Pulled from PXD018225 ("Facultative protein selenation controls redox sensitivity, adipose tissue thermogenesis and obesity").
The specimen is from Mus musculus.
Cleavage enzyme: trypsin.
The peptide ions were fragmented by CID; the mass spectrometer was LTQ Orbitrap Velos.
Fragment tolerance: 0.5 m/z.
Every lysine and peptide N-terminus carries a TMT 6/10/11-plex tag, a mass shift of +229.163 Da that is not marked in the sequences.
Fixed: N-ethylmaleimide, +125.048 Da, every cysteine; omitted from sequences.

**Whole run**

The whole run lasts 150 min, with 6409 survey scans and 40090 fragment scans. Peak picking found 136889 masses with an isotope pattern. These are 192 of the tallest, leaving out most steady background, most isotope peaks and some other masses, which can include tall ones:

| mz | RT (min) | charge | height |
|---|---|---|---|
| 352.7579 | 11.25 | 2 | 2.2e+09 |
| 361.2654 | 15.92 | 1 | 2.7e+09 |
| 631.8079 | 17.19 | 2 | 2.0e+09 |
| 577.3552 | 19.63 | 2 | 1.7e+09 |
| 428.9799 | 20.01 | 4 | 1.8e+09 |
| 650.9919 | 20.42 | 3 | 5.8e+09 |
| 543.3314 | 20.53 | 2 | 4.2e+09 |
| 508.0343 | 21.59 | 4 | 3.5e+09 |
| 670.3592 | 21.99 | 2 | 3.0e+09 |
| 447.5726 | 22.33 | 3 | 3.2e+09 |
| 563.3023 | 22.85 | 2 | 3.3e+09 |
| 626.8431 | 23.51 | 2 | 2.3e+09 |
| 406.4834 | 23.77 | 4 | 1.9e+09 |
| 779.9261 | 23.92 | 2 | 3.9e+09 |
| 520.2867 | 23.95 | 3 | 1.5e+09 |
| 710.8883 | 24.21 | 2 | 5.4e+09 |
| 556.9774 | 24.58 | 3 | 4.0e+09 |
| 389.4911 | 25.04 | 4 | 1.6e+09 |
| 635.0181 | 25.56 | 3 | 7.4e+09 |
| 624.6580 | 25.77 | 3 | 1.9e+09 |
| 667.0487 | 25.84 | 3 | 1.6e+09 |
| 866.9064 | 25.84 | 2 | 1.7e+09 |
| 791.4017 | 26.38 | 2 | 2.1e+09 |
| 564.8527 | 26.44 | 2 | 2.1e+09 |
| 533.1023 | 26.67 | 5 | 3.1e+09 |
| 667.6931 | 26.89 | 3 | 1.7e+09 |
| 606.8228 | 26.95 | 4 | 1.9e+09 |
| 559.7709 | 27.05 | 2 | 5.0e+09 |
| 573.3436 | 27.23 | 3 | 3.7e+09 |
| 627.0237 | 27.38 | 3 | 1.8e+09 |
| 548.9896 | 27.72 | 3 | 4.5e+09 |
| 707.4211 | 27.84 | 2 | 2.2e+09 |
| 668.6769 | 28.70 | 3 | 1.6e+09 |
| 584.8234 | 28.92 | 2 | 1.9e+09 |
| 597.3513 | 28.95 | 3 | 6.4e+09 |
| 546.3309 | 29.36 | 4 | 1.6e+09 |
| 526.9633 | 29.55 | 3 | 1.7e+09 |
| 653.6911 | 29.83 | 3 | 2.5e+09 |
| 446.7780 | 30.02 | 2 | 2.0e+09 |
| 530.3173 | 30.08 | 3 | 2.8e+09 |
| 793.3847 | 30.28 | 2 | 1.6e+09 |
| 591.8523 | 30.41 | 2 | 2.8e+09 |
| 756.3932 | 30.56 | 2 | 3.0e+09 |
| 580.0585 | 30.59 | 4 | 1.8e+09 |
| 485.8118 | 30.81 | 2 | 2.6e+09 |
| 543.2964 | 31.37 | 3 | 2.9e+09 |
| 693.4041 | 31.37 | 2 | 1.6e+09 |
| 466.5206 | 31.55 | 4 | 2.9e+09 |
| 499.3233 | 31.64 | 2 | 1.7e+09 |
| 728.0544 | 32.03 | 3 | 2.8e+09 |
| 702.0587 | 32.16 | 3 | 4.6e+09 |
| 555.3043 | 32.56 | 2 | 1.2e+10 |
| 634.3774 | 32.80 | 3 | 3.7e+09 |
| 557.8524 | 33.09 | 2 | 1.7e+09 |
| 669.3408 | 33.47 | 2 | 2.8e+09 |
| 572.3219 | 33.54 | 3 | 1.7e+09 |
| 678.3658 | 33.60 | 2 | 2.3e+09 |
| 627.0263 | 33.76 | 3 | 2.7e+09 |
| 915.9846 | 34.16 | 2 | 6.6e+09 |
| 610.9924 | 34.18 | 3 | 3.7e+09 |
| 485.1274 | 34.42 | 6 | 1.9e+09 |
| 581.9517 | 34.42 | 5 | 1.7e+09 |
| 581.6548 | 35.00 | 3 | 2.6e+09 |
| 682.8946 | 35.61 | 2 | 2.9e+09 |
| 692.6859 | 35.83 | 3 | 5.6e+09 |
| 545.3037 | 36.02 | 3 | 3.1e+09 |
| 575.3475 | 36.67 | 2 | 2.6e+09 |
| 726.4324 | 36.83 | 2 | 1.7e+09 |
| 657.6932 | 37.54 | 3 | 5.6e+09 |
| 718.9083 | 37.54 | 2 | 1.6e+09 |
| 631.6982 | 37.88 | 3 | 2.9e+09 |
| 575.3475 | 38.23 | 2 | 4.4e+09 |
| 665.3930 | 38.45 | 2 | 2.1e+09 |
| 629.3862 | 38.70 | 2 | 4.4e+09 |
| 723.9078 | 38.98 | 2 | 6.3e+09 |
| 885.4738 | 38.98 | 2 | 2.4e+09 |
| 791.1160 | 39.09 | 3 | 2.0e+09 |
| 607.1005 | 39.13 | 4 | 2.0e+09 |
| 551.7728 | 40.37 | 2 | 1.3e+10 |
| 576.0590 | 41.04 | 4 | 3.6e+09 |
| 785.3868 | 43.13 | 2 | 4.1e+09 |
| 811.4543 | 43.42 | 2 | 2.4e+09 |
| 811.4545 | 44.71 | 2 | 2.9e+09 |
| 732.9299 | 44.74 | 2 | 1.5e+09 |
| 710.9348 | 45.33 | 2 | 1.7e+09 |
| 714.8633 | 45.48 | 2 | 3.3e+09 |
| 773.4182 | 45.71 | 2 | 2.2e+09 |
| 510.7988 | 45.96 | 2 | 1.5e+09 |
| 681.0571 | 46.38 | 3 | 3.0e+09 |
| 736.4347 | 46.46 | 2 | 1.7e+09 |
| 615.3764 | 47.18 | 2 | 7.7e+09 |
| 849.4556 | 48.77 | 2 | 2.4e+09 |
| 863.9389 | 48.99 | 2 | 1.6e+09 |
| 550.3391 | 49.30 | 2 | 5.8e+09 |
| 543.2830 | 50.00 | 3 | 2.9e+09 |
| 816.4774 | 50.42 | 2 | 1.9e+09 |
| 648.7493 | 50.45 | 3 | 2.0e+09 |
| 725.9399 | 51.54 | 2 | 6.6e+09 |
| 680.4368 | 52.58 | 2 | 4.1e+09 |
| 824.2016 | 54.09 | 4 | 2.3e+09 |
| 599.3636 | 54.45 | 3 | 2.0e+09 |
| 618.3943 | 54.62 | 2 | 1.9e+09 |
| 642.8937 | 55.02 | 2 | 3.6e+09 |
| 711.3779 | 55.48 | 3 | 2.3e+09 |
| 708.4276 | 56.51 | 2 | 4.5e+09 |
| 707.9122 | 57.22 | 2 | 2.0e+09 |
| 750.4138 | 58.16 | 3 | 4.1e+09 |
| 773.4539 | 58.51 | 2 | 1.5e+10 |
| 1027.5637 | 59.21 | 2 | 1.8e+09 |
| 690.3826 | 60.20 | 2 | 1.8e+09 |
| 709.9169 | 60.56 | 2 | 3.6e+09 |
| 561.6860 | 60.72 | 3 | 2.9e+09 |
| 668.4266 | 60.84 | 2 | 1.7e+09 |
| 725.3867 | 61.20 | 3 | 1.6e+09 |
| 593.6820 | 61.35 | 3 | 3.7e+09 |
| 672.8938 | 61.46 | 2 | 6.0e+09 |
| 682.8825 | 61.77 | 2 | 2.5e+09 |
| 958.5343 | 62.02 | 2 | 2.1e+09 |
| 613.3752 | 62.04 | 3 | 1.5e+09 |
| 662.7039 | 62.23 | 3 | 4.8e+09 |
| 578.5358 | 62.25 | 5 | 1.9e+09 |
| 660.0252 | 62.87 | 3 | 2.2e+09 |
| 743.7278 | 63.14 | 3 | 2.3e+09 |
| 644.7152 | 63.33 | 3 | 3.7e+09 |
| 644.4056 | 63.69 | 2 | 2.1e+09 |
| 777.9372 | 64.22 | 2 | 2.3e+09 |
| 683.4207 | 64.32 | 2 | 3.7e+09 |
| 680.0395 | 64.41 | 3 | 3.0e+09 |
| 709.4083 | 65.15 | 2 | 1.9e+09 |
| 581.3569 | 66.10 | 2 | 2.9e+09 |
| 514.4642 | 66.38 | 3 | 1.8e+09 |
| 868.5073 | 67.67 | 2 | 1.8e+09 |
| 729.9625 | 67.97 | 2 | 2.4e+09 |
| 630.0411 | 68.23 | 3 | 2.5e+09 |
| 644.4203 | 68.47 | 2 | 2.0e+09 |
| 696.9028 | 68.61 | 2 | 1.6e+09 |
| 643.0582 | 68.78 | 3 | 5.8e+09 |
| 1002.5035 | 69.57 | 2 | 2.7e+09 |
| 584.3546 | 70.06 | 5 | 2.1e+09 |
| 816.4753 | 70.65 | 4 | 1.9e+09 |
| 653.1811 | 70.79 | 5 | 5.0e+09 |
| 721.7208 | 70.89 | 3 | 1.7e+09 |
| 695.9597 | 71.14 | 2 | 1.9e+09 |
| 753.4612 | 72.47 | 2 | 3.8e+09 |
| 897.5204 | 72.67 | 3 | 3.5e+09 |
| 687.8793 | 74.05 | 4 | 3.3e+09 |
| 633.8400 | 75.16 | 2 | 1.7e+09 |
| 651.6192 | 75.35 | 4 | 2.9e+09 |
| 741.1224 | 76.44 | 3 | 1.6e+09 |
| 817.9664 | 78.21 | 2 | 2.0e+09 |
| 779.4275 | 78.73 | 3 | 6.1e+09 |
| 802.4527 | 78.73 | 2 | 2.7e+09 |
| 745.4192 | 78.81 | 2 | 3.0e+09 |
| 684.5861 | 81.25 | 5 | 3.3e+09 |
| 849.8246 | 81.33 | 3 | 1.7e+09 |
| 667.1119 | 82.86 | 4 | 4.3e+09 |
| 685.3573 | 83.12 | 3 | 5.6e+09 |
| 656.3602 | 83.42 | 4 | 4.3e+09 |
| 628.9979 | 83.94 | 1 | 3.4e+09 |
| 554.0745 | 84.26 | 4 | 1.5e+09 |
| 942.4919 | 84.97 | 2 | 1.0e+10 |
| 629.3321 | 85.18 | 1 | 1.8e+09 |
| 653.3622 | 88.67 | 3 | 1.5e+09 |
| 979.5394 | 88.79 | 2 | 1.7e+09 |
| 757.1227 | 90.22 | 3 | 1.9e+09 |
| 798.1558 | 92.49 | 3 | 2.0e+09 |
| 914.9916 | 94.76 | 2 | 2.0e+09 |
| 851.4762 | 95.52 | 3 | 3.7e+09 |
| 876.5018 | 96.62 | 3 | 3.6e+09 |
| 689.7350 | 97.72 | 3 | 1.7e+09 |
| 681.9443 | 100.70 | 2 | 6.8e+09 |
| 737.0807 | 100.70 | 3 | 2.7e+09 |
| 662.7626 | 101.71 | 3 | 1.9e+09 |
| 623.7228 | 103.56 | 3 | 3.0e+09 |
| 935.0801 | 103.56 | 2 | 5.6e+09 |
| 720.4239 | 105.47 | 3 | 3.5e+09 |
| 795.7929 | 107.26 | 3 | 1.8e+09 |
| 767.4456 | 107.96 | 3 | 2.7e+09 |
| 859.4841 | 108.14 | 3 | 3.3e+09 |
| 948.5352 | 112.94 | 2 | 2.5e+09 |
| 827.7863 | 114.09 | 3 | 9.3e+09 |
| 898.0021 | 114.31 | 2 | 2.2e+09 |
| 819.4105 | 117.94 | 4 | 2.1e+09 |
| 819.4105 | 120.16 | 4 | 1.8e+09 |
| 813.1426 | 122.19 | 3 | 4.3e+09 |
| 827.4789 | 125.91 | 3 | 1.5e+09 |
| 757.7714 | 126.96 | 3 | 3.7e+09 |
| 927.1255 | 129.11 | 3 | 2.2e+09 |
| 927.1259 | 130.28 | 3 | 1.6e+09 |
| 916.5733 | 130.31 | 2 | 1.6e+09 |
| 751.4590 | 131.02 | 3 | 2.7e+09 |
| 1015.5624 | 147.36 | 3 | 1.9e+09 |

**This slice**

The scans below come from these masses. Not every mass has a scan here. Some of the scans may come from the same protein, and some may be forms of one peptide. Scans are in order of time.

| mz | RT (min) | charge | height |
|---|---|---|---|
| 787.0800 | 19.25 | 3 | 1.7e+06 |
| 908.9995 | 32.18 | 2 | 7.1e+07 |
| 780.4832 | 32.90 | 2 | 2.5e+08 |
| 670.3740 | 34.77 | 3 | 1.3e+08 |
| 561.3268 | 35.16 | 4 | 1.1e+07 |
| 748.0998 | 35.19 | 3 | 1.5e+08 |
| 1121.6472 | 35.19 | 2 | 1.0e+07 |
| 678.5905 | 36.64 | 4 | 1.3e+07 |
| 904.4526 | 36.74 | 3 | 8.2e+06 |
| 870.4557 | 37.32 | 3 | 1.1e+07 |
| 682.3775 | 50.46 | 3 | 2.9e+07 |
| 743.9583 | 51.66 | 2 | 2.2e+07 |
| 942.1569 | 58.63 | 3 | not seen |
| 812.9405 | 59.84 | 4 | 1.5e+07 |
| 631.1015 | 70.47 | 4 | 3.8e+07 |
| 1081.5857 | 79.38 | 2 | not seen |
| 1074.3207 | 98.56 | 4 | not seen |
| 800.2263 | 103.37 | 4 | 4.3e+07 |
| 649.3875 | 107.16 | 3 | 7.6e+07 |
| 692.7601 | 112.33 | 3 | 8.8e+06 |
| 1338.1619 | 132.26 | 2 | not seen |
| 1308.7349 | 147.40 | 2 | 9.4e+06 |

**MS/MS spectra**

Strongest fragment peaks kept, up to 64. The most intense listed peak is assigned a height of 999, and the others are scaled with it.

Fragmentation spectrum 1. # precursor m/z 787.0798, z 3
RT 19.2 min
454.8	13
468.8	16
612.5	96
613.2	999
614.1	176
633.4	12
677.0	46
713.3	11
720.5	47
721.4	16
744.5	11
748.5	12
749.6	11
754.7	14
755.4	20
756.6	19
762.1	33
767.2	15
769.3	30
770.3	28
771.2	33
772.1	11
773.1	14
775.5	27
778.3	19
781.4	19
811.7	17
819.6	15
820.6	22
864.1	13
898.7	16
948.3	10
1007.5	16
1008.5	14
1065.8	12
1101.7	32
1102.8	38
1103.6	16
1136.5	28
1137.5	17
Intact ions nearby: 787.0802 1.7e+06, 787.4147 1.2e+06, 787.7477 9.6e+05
Matched peaks: 612.5 b7^2; 762.1 b10-H2O^2; 771.2 b10^2; 1136.5 y11; 820.6 b11^2; 755.4 b3-H2O; 1137.5 y11 iso1
Matches:
1. EKGYATDESTVSSVQGSR | highly likely
Source protein: RNA-binding protein FXR1 (Fxr1, Q61584)

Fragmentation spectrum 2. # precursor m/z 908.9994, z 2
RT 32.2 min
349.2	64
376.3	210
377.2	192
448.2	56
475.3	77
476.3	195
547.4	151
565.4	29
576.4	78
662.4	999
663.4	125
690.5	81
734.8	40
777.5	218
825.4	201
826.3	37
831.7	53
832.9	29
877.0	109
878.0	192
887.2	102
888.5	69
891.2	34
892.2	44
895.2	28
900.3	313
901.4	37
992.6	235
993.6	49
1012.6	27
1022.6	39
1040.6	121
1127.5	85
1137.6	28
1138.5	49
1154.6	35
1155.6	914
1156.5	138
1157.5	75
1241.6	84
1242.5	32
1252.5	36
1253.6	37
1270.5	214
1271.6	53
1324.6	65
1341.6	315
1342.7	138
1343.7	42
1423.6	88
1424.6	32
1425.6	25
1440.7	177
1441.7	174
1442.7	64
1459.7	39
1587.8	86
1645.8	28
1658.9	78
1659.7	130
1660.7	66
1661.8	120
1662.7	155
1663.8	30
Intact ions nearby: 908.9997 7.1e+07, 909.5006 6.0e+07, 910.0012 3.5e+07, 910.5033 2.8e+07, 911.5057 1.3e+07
Matched peaks: 662.4 b4; 1155.6 y8; 1341.6 y10; 900.3 prec-H2O^2; 992.6 y7; 777.5 y5; 1270.5 y9; 376.3 y1; 825.4 b5; 476.3 b2; 377.2 b1; 1440.7 y11; 547.4 b3; 1156.5 y8 iso1; 1342.7 b10; 663.4 b4 iso1; 1040.6 b7; 1127.5 b8; 1241.6 b9; 690.5 y4; 576.4 y3; 475.3 y2; 349.2 a1; 448.2 a2; 1271.6 y9 iso1; 993.6 y7 iso1; 1343.7 b10 iso1; 1022.6 b7-H2O; 1253.6 y9-NH3; 826.3 b5 iso1; 1242.5 b9 iso1; 1137.6 y8-H2O; 1012.6 a7
Matches:
1. FVADYSQSNTVK | almost certain
Source protein: Solute carrier family 25 member 44 (Slc25a44, Q8BGF9)

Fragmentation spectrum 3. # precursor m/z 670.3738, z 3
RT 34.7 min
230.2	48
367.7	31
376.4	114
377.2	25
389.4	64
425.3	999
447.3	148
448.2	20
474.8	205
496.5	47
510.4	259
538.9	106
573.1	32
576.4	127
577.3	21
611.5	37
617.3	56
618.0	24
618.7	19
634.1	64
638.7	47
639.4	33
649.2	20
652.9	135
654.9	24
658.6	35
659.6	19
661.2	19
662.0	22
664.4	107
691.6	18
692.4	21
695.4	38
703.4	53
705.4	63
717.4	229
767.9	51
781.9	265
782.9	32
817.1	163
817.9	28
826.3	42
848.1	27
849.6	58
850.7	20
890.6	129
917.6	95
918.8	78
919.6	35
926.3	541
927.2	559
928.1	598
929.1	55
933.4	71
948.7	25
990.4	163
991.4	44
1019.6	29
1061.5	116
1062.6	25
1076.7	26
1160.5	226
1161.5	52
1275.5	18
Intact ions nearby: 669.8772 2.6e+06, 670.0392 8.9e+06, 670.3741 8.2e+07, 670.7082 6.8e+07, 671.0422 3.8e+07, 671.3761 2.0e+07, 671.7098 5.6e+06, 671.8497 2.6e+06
Matched peaks: 425.3 b3^2; 781.9 b9^2; 510.4 b5^2; 717.4 b8^2 or b2-NH3; 1160.5 y8; 474.8 b4^2; 990.4 y6; 817.1 y10^2; 447.3 y2; 652.9 b7^2; 576.4 y3; 1061.5 y7; 376.4 y1; 664.4 prec-H2O^3; 538.9 b6^2; 933.4 y5; 705.4 y4; 849.6 b3; 1161.5 y8 iso1; 991.4 y6 iso1; 367.7 b2^2; 1019.6 b5; 1076.7 b6; 1062.6 y7 iso1; 948.7 b4; 377.2 b1; 577.3 y3 iso1; 448.2 y2 iso1; 850.7 b3 iso1
Matches:
1. FKDVAGCEEAK | almost certain
Source protein: Mitochondrial inner membrane m-AAA protease component AFG3L2 (Afg3l2, Q8JZQ2)

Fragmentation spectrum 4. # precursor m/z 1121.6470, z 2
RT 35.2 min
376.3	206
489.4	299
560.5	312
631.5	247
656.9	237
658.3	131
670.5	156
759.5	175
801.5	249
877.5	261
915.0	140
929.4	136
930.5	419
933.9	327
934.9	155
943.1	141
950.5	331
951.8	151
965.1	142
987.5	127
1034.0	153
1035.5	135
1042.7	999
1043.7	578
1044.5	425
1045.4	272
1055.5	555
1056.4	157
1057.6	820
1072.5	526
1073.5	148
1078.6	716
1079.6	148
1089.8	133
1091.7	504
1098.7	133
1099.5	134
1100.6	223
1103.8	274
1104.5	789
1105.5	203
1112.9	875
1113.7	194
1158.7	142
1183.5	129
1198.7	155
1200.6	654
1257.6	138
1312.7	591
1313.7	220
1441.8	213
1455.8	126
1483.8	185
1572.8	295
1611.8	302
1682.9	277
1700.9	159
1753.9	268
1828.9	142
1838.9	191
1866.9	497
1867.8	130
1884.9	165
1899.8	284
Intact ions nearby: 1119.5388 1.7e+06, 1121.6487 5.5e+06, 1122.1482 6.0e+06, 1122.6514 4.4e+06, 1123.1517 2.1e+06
Matched peaks: 1042.7 y8; 1112.9 prec-H2O^2; 1200.6 b8; 1312.7 y10; 1043.7 y8 iso1; 1866.9 b15; 930.5 b6; 950.5 y15^2; 933.9 b15^2; 560.5 y3; 1611.8 b12; 489.4 y2; 1572.8 y12; 1899.8 y15; 1682.9 b13 or y13-H2O; 1753.9 b14; 877.5 b14^2; 801.5 b5; 631.5 y4; 656.9 y10^2; 1313.7 y10 iso1; 1441.8 y11; 376.3 y1; 1483.8 b11; 759.5 y5; 1700.9 y13; 670.5 b4; 1198.7 y9; 1828.9 y14; 915.0 y14^2; 1867.8 b15 iso1; 1183.5 b8-NH3
Matches:
1. LAQQMENRPSVQAALK | almost certain
Source protein: Chromatin target of PRMT1 protein (Chtop, Q9CY57)

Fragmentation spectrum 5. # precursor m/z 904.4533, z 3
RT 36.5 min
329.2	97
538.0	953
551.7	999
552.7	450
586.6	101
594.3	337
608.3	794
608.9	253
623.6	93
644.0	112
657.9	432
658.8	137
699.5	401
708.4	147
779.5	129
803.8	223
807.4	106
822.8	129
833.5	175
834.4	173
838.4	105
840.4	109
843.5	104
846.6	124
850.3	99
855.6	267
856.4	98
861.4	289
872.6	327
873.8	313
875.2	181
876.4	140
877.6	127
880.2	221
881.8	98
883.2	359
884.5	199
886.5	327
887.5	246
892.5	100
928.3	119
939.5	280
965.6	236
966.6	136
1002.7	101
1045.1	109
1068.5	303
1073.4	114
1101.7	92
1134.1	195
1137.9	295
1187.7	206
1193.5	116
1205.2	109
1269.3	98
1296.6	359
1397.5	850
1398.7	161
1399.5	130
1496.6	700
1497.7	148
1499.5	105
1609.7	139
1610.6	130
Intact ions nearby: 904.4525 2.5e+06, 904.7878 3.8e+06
Matched peaks: 551.7 b8^2; 1397.5 y11; 608.3 b9^2; 1496.6 y12; 657.9 b10^2; 699.5 y11^2; 1296.6 y10; 1068.5 y9; 1137.9 b18^2; 939.5 y8; 965.6 b7; 1187.7 b19^2 or a9; 1398.7 y11 iso1; 1497.7 y12 iso1; 708.4 b4 or b11^2; 1609.7 y13; 966.6 b7 iso1; 1610.6 y13 iso1; 779.5 b5; 822.8 b12^2; 846.6 b20^3; 1045.1 b16^2; 838.4 y7; 1002.7 y17^2; 1269.3 b20^2; 329.2 b1
Matches:
1. VLHEAEGHIVTCETNTGEVYR | almost certain
Source protein: Small nuclear ribonucleoprotein Sm D3 (Snrpd3, P62320)

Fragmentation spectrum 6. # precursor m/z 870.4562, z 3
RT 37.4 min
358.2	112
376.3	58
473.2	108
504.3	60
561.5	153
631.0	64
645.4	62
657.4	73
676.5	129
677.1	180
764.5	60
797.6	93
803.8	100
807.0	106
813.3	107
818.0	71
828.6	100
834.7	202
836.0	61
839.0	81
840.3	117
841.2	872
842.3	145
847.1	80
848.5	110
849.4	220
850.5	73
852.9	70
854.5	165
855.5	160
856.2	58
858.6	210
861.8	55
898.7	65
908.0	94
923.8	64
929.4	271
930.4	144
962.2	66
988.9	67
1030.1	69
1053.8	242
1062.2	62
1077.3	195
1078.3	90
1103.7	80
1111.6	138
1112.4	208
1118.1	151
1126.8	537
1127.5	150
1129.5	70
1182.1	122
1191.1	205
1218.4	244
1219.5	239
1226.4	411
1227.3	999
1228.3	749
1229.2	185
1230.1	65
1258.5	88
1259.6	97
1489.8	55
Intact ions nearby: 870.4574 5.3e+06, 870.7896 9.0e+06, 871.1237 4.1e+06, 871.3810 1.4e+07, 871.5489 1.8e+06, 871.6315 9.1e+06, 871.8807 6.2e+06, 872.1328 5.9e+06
Matched peaks: 841.2 y10^2; 1126.8 y14^2; 929.4 b5; 1053.8 b13^2; 1077.3 y13^2; 561.5 y5^2 or y10^3; 930.4 b5 iso1; 676.5 y7^2; 358.2 b1; 797.6 y9^2; 1258.5 b8; 1103.7 y5-H2O; 657.4 a3; 1129.5 b7; 988.9 b12^2; 898.7 y11^2; 923.8 b11^2; 504.3 y2; 764.5 y4; 376.3 y1
Matches:
1. QVCEDSLETEKMEQK | almost certain
Source protein: Target of EGR1 protein 1 (Toe1, Q9D2E2)

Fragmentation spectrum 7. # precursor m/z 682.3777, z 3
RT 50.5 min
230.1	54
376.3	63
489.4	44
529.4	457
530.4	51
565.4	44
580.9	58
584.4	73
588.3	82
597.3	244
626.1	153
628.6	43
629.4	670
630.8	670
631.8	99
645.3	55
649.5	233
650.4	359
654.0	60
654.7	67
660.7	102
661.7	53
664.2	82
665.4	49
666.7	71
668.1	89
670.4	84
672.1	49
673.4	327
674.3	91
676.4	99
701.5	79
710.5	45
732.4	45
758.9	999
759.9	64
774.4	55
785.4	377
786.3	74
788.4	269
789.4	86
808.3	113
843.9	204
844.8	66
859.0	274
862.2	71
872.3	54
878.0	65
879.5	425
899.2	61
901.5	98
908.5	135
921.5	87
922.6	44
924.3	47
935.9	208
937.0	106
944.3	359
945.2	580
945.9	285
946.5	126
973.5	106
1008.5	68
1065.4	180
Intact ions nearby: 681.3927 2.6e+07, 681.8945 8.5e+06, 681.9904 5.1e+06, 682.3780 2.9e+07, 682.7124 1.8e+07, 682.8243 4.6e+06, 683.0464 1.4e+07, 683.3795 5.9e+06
Matched peaks: 758.9 b9^2; 629.4 b6^2; 630.8 y10^2; 529.4 y5; 879.5 b12^2; 785.4 b4; 859.0 y13^2; 788.4 y8; 935.9 b13^2; 843.9 b11^2; 808.3 b10^2; 676.4 prec-H2O^3; 789.4 y8 iso1; 670.4 b3; 786.3 b4 iso1; 530.4 y5 iso1
Matches:
1. VCIDKDSGDVAALR | almost certain
Source protein: Signal transducer and activator of transcription 3 (Stat3, P42227)

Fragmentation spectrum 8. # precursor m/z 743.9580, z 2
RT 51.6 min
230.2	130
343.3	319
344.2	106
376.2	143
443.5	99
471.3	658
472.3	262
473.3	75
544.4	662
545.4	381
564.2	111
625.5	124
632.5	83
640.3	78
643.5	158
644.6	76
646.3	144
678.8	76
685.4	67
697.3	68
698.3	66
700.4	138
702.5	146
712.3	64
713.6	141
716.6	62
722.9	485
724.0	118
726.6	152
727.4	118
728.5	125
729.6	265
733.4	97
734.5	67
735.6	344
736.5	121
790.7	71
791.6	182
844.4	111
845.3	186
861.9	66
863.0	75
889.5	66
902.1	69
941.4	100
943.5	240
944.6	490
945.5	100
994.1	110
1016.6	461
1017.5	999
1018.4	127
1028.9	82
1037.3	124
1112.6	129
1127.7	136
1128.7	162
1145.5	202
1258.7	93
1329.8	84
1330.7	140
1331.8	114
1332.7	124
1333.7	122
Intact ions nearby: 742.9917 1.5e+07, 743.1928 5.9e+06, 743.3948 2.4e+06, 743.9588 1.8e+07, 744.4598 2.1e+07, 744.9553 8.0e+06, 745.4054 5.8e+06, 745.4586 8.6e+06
Matched peaks: 544.4 y3; 471.3 b2; 1016.6 y7; 343.3 b1; 472.3 b2 iso1; 943.5 b6; 643.5 y4; 376.2 y1; 844.4 b5; 644.6 y4 iso1; 697.3 b4
Matches:
1. LQPEFVPAK | almost certain
Source protein: Tetratricopeptide repeat protein 17 (Ttc17, E9PVB5)

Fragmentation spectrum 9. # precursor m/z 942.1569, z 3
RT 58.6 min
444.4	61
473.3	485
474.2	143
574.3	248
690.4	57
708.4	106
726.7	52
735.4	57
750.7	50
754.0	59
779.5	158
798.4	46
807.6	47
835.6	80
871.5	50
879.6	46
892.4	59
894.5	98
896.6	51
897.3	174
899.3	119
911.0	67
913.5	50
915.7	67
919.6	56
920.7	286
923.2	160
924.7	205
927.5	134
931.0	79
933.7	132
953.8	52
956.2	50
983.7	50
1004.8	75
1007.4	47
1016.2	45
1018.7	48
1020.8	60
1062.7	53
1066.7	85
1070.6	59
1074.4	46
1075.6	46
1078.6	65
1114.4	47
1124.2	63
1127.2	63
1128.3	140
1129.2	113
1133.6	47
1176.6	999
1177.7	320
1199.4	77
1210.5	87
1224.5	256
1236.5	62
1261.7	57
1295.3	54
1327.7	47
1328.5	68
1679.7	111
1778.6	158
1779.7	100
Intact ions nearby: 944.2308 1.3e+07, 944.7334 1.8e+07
Matched peaks: 1176.6 b23^2; 473.3 y2; 1224.5 b12; 574.3 b4; 924.7 b8; 474.2 y2 iso1; 927.5 y6-H2O; 1679.7 b17; 1127.2 b22^2; 1327.7 y10-H2O; 1074.4 y7; 798.4 y5-H2O
Matches:
1. GGMVPGPVSAAAPASEAAEEEDVPK | highly likely
Source protein: Large ribosomal subunit protein bL12m (Mrpl12, Q9DB15)

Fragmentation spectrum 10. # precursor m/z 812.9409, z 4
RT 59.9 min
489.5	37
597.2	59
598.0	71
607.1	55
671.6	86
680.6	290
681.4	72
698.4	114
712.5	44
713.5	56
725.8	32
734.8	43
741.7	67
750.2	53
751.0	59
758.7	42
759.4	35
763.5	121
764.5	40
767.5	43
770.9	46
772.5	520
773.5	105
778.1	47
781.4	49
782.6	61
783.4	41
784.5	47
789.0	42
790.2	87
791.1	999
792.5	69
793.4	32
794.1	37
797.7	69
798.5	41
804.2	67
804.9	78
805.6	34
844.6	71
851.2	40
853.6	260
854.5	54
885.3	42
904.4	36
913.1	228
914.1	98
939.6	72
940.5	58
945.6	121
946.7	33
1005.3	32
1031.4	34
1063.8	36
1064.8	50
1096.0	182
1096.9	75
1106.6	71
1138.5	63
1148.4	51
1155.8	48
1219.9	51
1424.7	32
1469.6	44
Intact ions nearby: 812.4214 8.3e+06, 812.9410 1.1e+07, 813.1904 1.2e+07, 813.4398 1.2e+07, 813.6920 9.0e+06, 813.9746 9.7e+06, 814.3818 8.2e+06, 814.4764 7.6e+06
Matched peaks: 772.5 b12^2; 680.6 b10^2; 853.6 y16^2; 913.1 b15^2; 945.6 y18^2; 763.5 b12-H2O^2; 698.4 y6; 671.6 b10-H2O^2; 804.9 y15^2; 939.6 y8; 597.2 y5; 1155.8 b20^2
Matches:
1. LRPQSVQSSFPSPPSPSSDVQLTTLAHR | highly likely
Source protein: Lipid droplet-regulating VLDL assembly factor AUP1 (Aup1, P70295)

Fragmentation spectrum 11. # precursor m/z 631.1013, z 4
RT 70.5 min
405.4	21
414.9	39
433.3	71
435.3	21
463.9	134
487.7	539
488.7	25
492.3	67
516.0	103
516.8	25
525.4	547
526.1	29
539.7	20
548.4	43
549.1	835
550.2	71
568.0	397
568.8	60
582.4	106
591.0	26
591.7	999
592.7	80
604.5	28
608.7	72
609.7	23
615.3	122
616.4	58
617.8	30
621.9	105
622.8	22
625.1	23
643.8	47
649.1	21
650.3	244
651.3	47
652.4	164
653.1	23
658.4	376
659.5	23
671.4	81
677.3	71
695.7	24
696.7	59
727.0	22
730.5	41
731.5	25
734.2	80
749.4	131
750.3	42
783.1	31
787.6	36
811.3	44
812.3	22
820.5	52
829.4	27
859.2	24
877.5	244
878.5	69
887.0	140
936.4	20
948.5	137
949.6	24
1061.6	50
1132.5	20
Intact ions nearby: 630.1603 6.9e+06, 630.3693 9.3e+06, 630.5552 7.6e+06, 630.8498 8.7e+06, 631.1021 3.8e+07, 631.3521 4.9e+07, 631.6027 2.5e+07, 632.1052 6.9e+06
Matched peaks: 591.7 b13^3; 549.1 b11^3 or y5; 525.4 b10^3; 568.0 b12^3; 658.4 b15^3; 650.3 y6; 877.5 y9; 887.0 b13^2; 948.5 y10; 749.4 y7; 621.9 b7^2; 734.2 b18^3; 878.5 y9 iso1; 492.3 y4; 820.5 y8; 1061.6 y11; 651.3 y6 iso1; 750.3 y7 iso1; 949.6 y10 iso1; 435.3 y3; 1132.5 y12
Matches:
1. NKDAMSHFAIAGAVTGGLFR | almost certain
Source protein: Complex I assembly factor TIMMDC1, mitochondrial (Timmdc1, Q8BUY5)

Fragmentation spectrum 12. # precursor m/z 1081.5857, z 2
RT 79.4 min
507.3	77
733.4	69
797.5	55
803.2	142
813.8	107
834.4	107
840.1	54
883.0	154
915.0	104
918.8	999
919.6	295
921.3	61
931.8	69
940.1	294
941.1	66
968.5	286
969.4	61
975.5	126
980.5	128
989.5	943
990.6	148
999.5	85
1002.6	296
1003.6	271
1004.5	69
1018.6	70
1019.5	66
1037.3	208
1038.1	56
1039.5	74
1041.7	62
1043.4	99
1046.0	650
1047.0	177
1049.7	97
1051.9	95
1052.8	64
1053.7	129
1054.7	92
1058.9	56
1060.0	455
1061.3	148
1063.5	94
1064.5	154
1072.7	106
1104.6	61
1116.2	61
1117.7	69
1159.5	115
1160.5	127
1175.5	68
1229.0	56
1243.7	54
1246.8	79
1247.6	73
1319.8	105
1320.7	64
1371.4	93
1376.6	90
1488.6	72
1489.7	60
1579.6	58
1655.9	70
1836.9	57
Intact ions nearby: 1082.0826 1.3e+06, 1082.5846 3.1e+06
Matched peaks: 918.8 y5; 1072.7 prec-H2O^2; 733.4 y2
Matches:
1. GVCPEM(+15.99)EQAGGKK | about even
2. SAWAKSSAENPQDRR as its M+1 isotope | less likely
Another sequence also explains some of the peaks.
Source protein: Metabotropic glutamate receptor 7 (Grm7, Q68ED2), if the peptide is right

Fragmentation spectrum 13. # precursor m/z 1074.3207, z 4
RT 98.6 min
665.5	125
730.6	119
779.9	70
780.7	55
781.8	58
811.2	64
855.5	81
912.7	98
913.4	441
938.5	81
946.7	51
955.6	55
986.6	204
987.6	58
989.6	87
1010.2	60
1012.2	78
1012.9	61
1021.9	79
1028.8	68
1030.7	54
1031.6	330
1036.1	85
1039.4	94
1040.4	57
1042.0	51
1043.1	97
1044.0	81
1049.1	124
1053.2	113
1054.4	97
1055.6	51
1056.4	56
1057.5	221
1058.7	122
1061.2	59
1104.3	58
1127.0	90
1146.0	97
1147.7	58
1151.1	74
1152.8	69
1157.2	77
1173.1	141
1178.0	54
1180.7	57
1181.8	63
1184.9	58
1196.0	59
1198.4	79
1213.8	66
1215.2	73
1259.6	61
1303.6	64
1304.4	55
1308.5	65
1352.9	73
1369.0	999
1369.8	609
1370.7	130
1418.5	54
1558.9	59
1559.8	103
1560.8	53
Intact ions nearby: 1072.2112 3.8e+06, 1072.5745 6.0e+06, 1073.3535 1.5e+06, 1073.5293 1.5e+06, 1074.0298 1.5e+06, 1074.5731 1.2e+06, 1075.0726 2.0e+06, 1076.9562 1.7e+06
Matched peaks: 1369.0 y23^2; 1057.5 y5; 986.6 b7; 730.6 b12^2; 1559.8 y9; 989.6 b18-H2O^2 or y25^3; 855.5 b6; 1558.9 b13; 987.6 b7 iso1; 1418.5 y24^2; 1560.8 y9 iso1
Matches:
1. IQDVGLMPMGGMVPGPVSAAAPASEAAEEEDVPKQK | highly likely
Source protein: Large ribosomal subunit protein bL12m (Mrpl12, Q9DB15)

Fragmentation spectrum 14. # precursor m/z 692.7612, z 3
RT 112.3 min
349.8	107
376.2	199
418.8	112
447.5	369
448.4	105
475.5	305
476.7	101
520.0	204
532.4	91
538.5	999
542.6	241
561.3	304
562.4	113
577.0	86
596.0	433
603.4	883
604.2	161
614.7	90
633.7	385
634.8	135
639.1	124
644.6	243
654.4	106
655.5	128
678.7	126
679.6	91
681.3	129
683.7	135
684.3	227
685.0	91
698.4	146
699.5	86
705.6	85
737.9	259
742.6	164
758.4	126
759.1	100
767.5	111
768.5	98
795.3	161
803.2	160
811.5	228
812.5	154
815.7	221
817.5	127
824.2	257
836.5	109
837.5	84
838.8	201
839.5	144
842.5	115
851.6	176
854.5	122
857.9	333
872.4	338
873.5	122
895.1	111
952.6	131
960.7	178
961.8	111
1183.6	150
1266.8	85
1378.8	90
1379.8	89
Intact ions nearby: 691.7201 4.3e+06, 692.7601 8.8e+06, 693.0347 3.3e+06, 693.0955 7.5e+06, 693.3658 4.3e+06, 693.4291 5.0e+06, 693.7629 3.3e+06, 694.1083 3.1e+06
Matched peaks: 633.7 b10^2; 447.5 y2; 475.5 b7-H2O^2; 561.3 y3; 811.5 y5; 815.7 b13^2; 520.0 y7^2 or b8^2; 376.2 y1; 812.5 y5 iso1; 698.4 y4; 655.5 y10^2; 758.4 b12^2; 854.5 b6; 562.4 y3 iso1; 767.5 b5; 836.5 b6-H2O; 349.8 y4^2; 654.4 b4; 448.4 y2 iso1; 1378.8 b11; 1379.8 b11 iso1; 577.0 b9^2; 699.5 y4 iso1
Matches:
1. DVPLISLANILHNAK | almost certain
Source protein: Tetratricopeptide repeat protein 17 (Ttc17, E9PVB5)

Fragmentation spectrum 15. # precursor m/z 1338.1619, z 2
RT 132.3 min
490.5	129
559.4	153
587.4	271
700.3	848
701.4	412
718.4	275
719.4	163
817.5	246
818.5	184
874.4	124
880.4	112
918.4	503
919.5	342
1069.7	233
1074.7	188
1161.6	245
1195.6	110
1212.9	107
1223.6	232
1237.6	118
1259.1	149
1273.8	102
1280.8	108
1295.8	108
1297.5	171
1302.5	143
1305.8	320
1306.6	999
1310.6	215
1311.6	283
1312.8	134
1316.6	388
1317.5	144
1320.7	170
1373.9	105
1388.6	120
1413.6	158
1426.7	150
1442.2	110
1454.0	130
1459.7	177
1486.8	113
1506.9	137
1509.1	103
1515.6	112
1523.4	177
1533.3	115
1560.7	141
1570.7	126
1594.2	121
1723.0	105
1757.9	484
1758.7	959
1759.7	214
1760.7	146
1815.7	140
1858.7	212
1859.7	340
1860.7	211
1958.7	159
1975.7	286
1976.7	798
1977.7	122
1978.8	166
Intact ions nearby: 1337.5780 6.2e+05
Matched peaks: 700.3 y6; 918.4 b5; 1757.9 y15; 701.4 y6 iso1; 919.5 b5 iso1; 1975.7 b14; 718.4 b3; 587.4 y5; 817.5 b4; 1858.7 y16; 719.4 b3 iso1; 1958.7 b14-NH3; 490.5 b2 or y4
Matches:
1. FICVTPTTCSNTIDLPMSPR | highly likely
Source protein: Signal transducer and activator of transcription 3 (Stat3, P42227)

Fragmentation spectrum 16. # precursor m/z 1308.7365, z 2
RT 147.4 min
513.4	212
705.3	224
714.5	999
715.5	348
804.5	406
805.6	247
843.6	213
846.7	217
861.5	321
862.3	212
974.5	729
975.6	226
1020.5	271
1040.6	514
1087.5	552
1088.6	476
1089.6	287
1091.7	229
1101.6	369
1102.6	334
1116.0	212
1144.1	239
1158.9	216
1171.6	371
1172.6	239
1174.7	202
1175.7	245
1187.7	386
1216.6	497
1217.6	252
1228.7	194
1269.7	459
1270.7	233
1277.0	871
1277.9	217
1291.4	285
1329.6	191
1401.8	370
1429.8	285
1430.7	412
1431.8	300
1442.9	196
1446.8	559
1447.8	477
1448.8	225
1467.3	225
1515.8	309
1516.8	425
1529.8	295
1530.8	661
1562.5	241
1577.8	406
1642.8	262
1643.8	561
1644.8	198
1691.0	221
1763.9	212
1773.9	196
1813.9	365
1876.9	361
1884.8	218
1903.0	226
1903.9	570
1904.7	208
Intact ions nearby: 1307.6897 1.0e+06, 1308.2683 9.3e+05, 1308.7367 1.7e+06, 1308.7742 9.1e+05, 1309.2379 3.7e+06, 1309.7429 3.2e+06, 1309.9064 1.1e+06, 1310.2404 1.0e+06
Matched peaks: 714.5 y4; 974.5 b8; 1087.5 b9; 1216.6 y8; 1088.6 b9 iso1; 1269.7 b11-H2O; 804.5 b6; 1101.6 y7; 715.5 y4 iso1; 861.5 b7; 1515.8 b13; 1529.8 y11; 1217.6 y8 iso1; 805.6 b6 iso1; 1270.7 b11-H2O iso1; 975.6 b8 iso1; 1903.0 b16; 843.6 y5; 862.3 b7 iso1; 1174.7 b10; 1773.9 b15; 1442.9 y10; 1329.6 y9
Matches:
1. MITSAAGIISLLDEEEPQLK | almost certain
Source protein: 26S proteasome non-ATPase regulatory subunit 1 (Psmd1, Q3TXS7)

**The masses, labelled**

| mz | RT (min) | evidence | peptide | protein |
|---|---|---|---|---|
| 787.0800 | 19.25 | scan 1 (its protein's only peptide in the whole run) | EKGYATDESTVSSVQGSR | Fxr1 (rests on one peptide) |
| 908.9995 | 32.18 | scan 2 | FVADYSQSNTVK | Slc25a44 |
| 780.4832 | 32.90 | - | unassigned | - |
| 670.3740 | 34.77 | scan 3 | FKDVAGCEEAK | Afg3l2 |
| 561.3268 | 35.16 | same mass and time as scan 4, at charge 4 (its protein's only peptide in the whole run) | LAQQMENRPSVQAALK | Chtop (rests on one peptide) |
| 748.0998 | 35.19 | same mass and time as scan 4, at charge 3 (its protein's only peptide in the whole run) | LAQQMENRPSVQAALK | Chtop (rests on one peptide) |
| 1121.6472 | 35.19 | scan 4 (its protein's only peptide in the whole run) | LAQQMENRPSVQAALK | Chtop (rests on one peptide) |
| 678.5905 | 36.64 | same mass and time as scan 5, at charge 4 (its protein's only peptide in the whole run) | VLHEAEGHIVTCETNTGEVYR | Snrpd3 (rests on one peptide) |
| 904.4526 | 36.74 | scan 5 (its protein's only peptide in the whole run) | VLHEAEGHIVTCETNTGEVYR | Snrpd3 (rests on one peptide) |
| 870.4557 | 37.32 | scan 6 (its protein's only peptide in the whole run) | QVCEDSLETEKMEQK | Toe1 (rests on one peptide) |
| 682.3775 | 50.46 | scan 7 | VCIDKDSGDVAALR | Stat3 |
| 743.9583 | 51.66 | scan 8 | LQPEFVPAK | Ttc17 |
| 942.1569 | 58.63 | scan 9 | GGMVPGPVSAAAPASEAAEEEDVPK | Mrpl12 |
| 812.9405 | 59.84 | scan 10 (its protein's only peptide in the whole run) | LRPQSVQSSFPSPPSPSSDVQLTTLAHR | Aup1 (rests on one peptide) |
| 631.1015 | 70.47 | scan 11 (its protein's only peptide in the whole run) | NKDAMSHFAIAGAVTGGLFR | Timmdc1 (rests on one peptide) |
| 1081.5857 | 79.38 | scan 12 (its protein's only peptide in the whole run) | GVCPEM(+15.99)EQAGGKK (only a guess) | Grm7, if the peptide is right (rests on one peptide) |
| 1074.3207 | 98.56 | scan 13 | IQDVGLMPMGGMVPGPVSAAAPASEAAEEEDVPKQK | Mrpl12 |
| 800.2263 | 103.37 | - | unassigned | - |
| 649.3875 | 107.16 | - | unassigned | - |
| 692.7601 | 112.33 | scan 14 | DVPLISLANILHNAK | Ttc17 |
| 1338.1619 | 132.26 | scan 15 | FICVTPTTCSNTIDLPMSPR | Stat3 |
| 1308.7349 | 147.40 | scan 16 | MITSAAGIISLLDEEEPQLK | Psmd1 |

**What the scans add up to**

- Scans 7 and 15: 2 peptides of Signal transducer and activator of transcription 3 (Stat3, P42227). These scans cover residues 366-379 and 710-729 of its 770 residues.
- Scans 8 and 14: 2 peptides of Tetratricopeptide repeat protein 17 (Ttc17, E9PVB5). These scans cover residues 1108-1122 and 1171-1179 of its 1198 residues.
- Scans 9 and 13: 2 peptides of Large ribosomal subunit protein bL12m (Mrpl12, Q9DB15). These scans cover residues 93-128 of its 201 residues.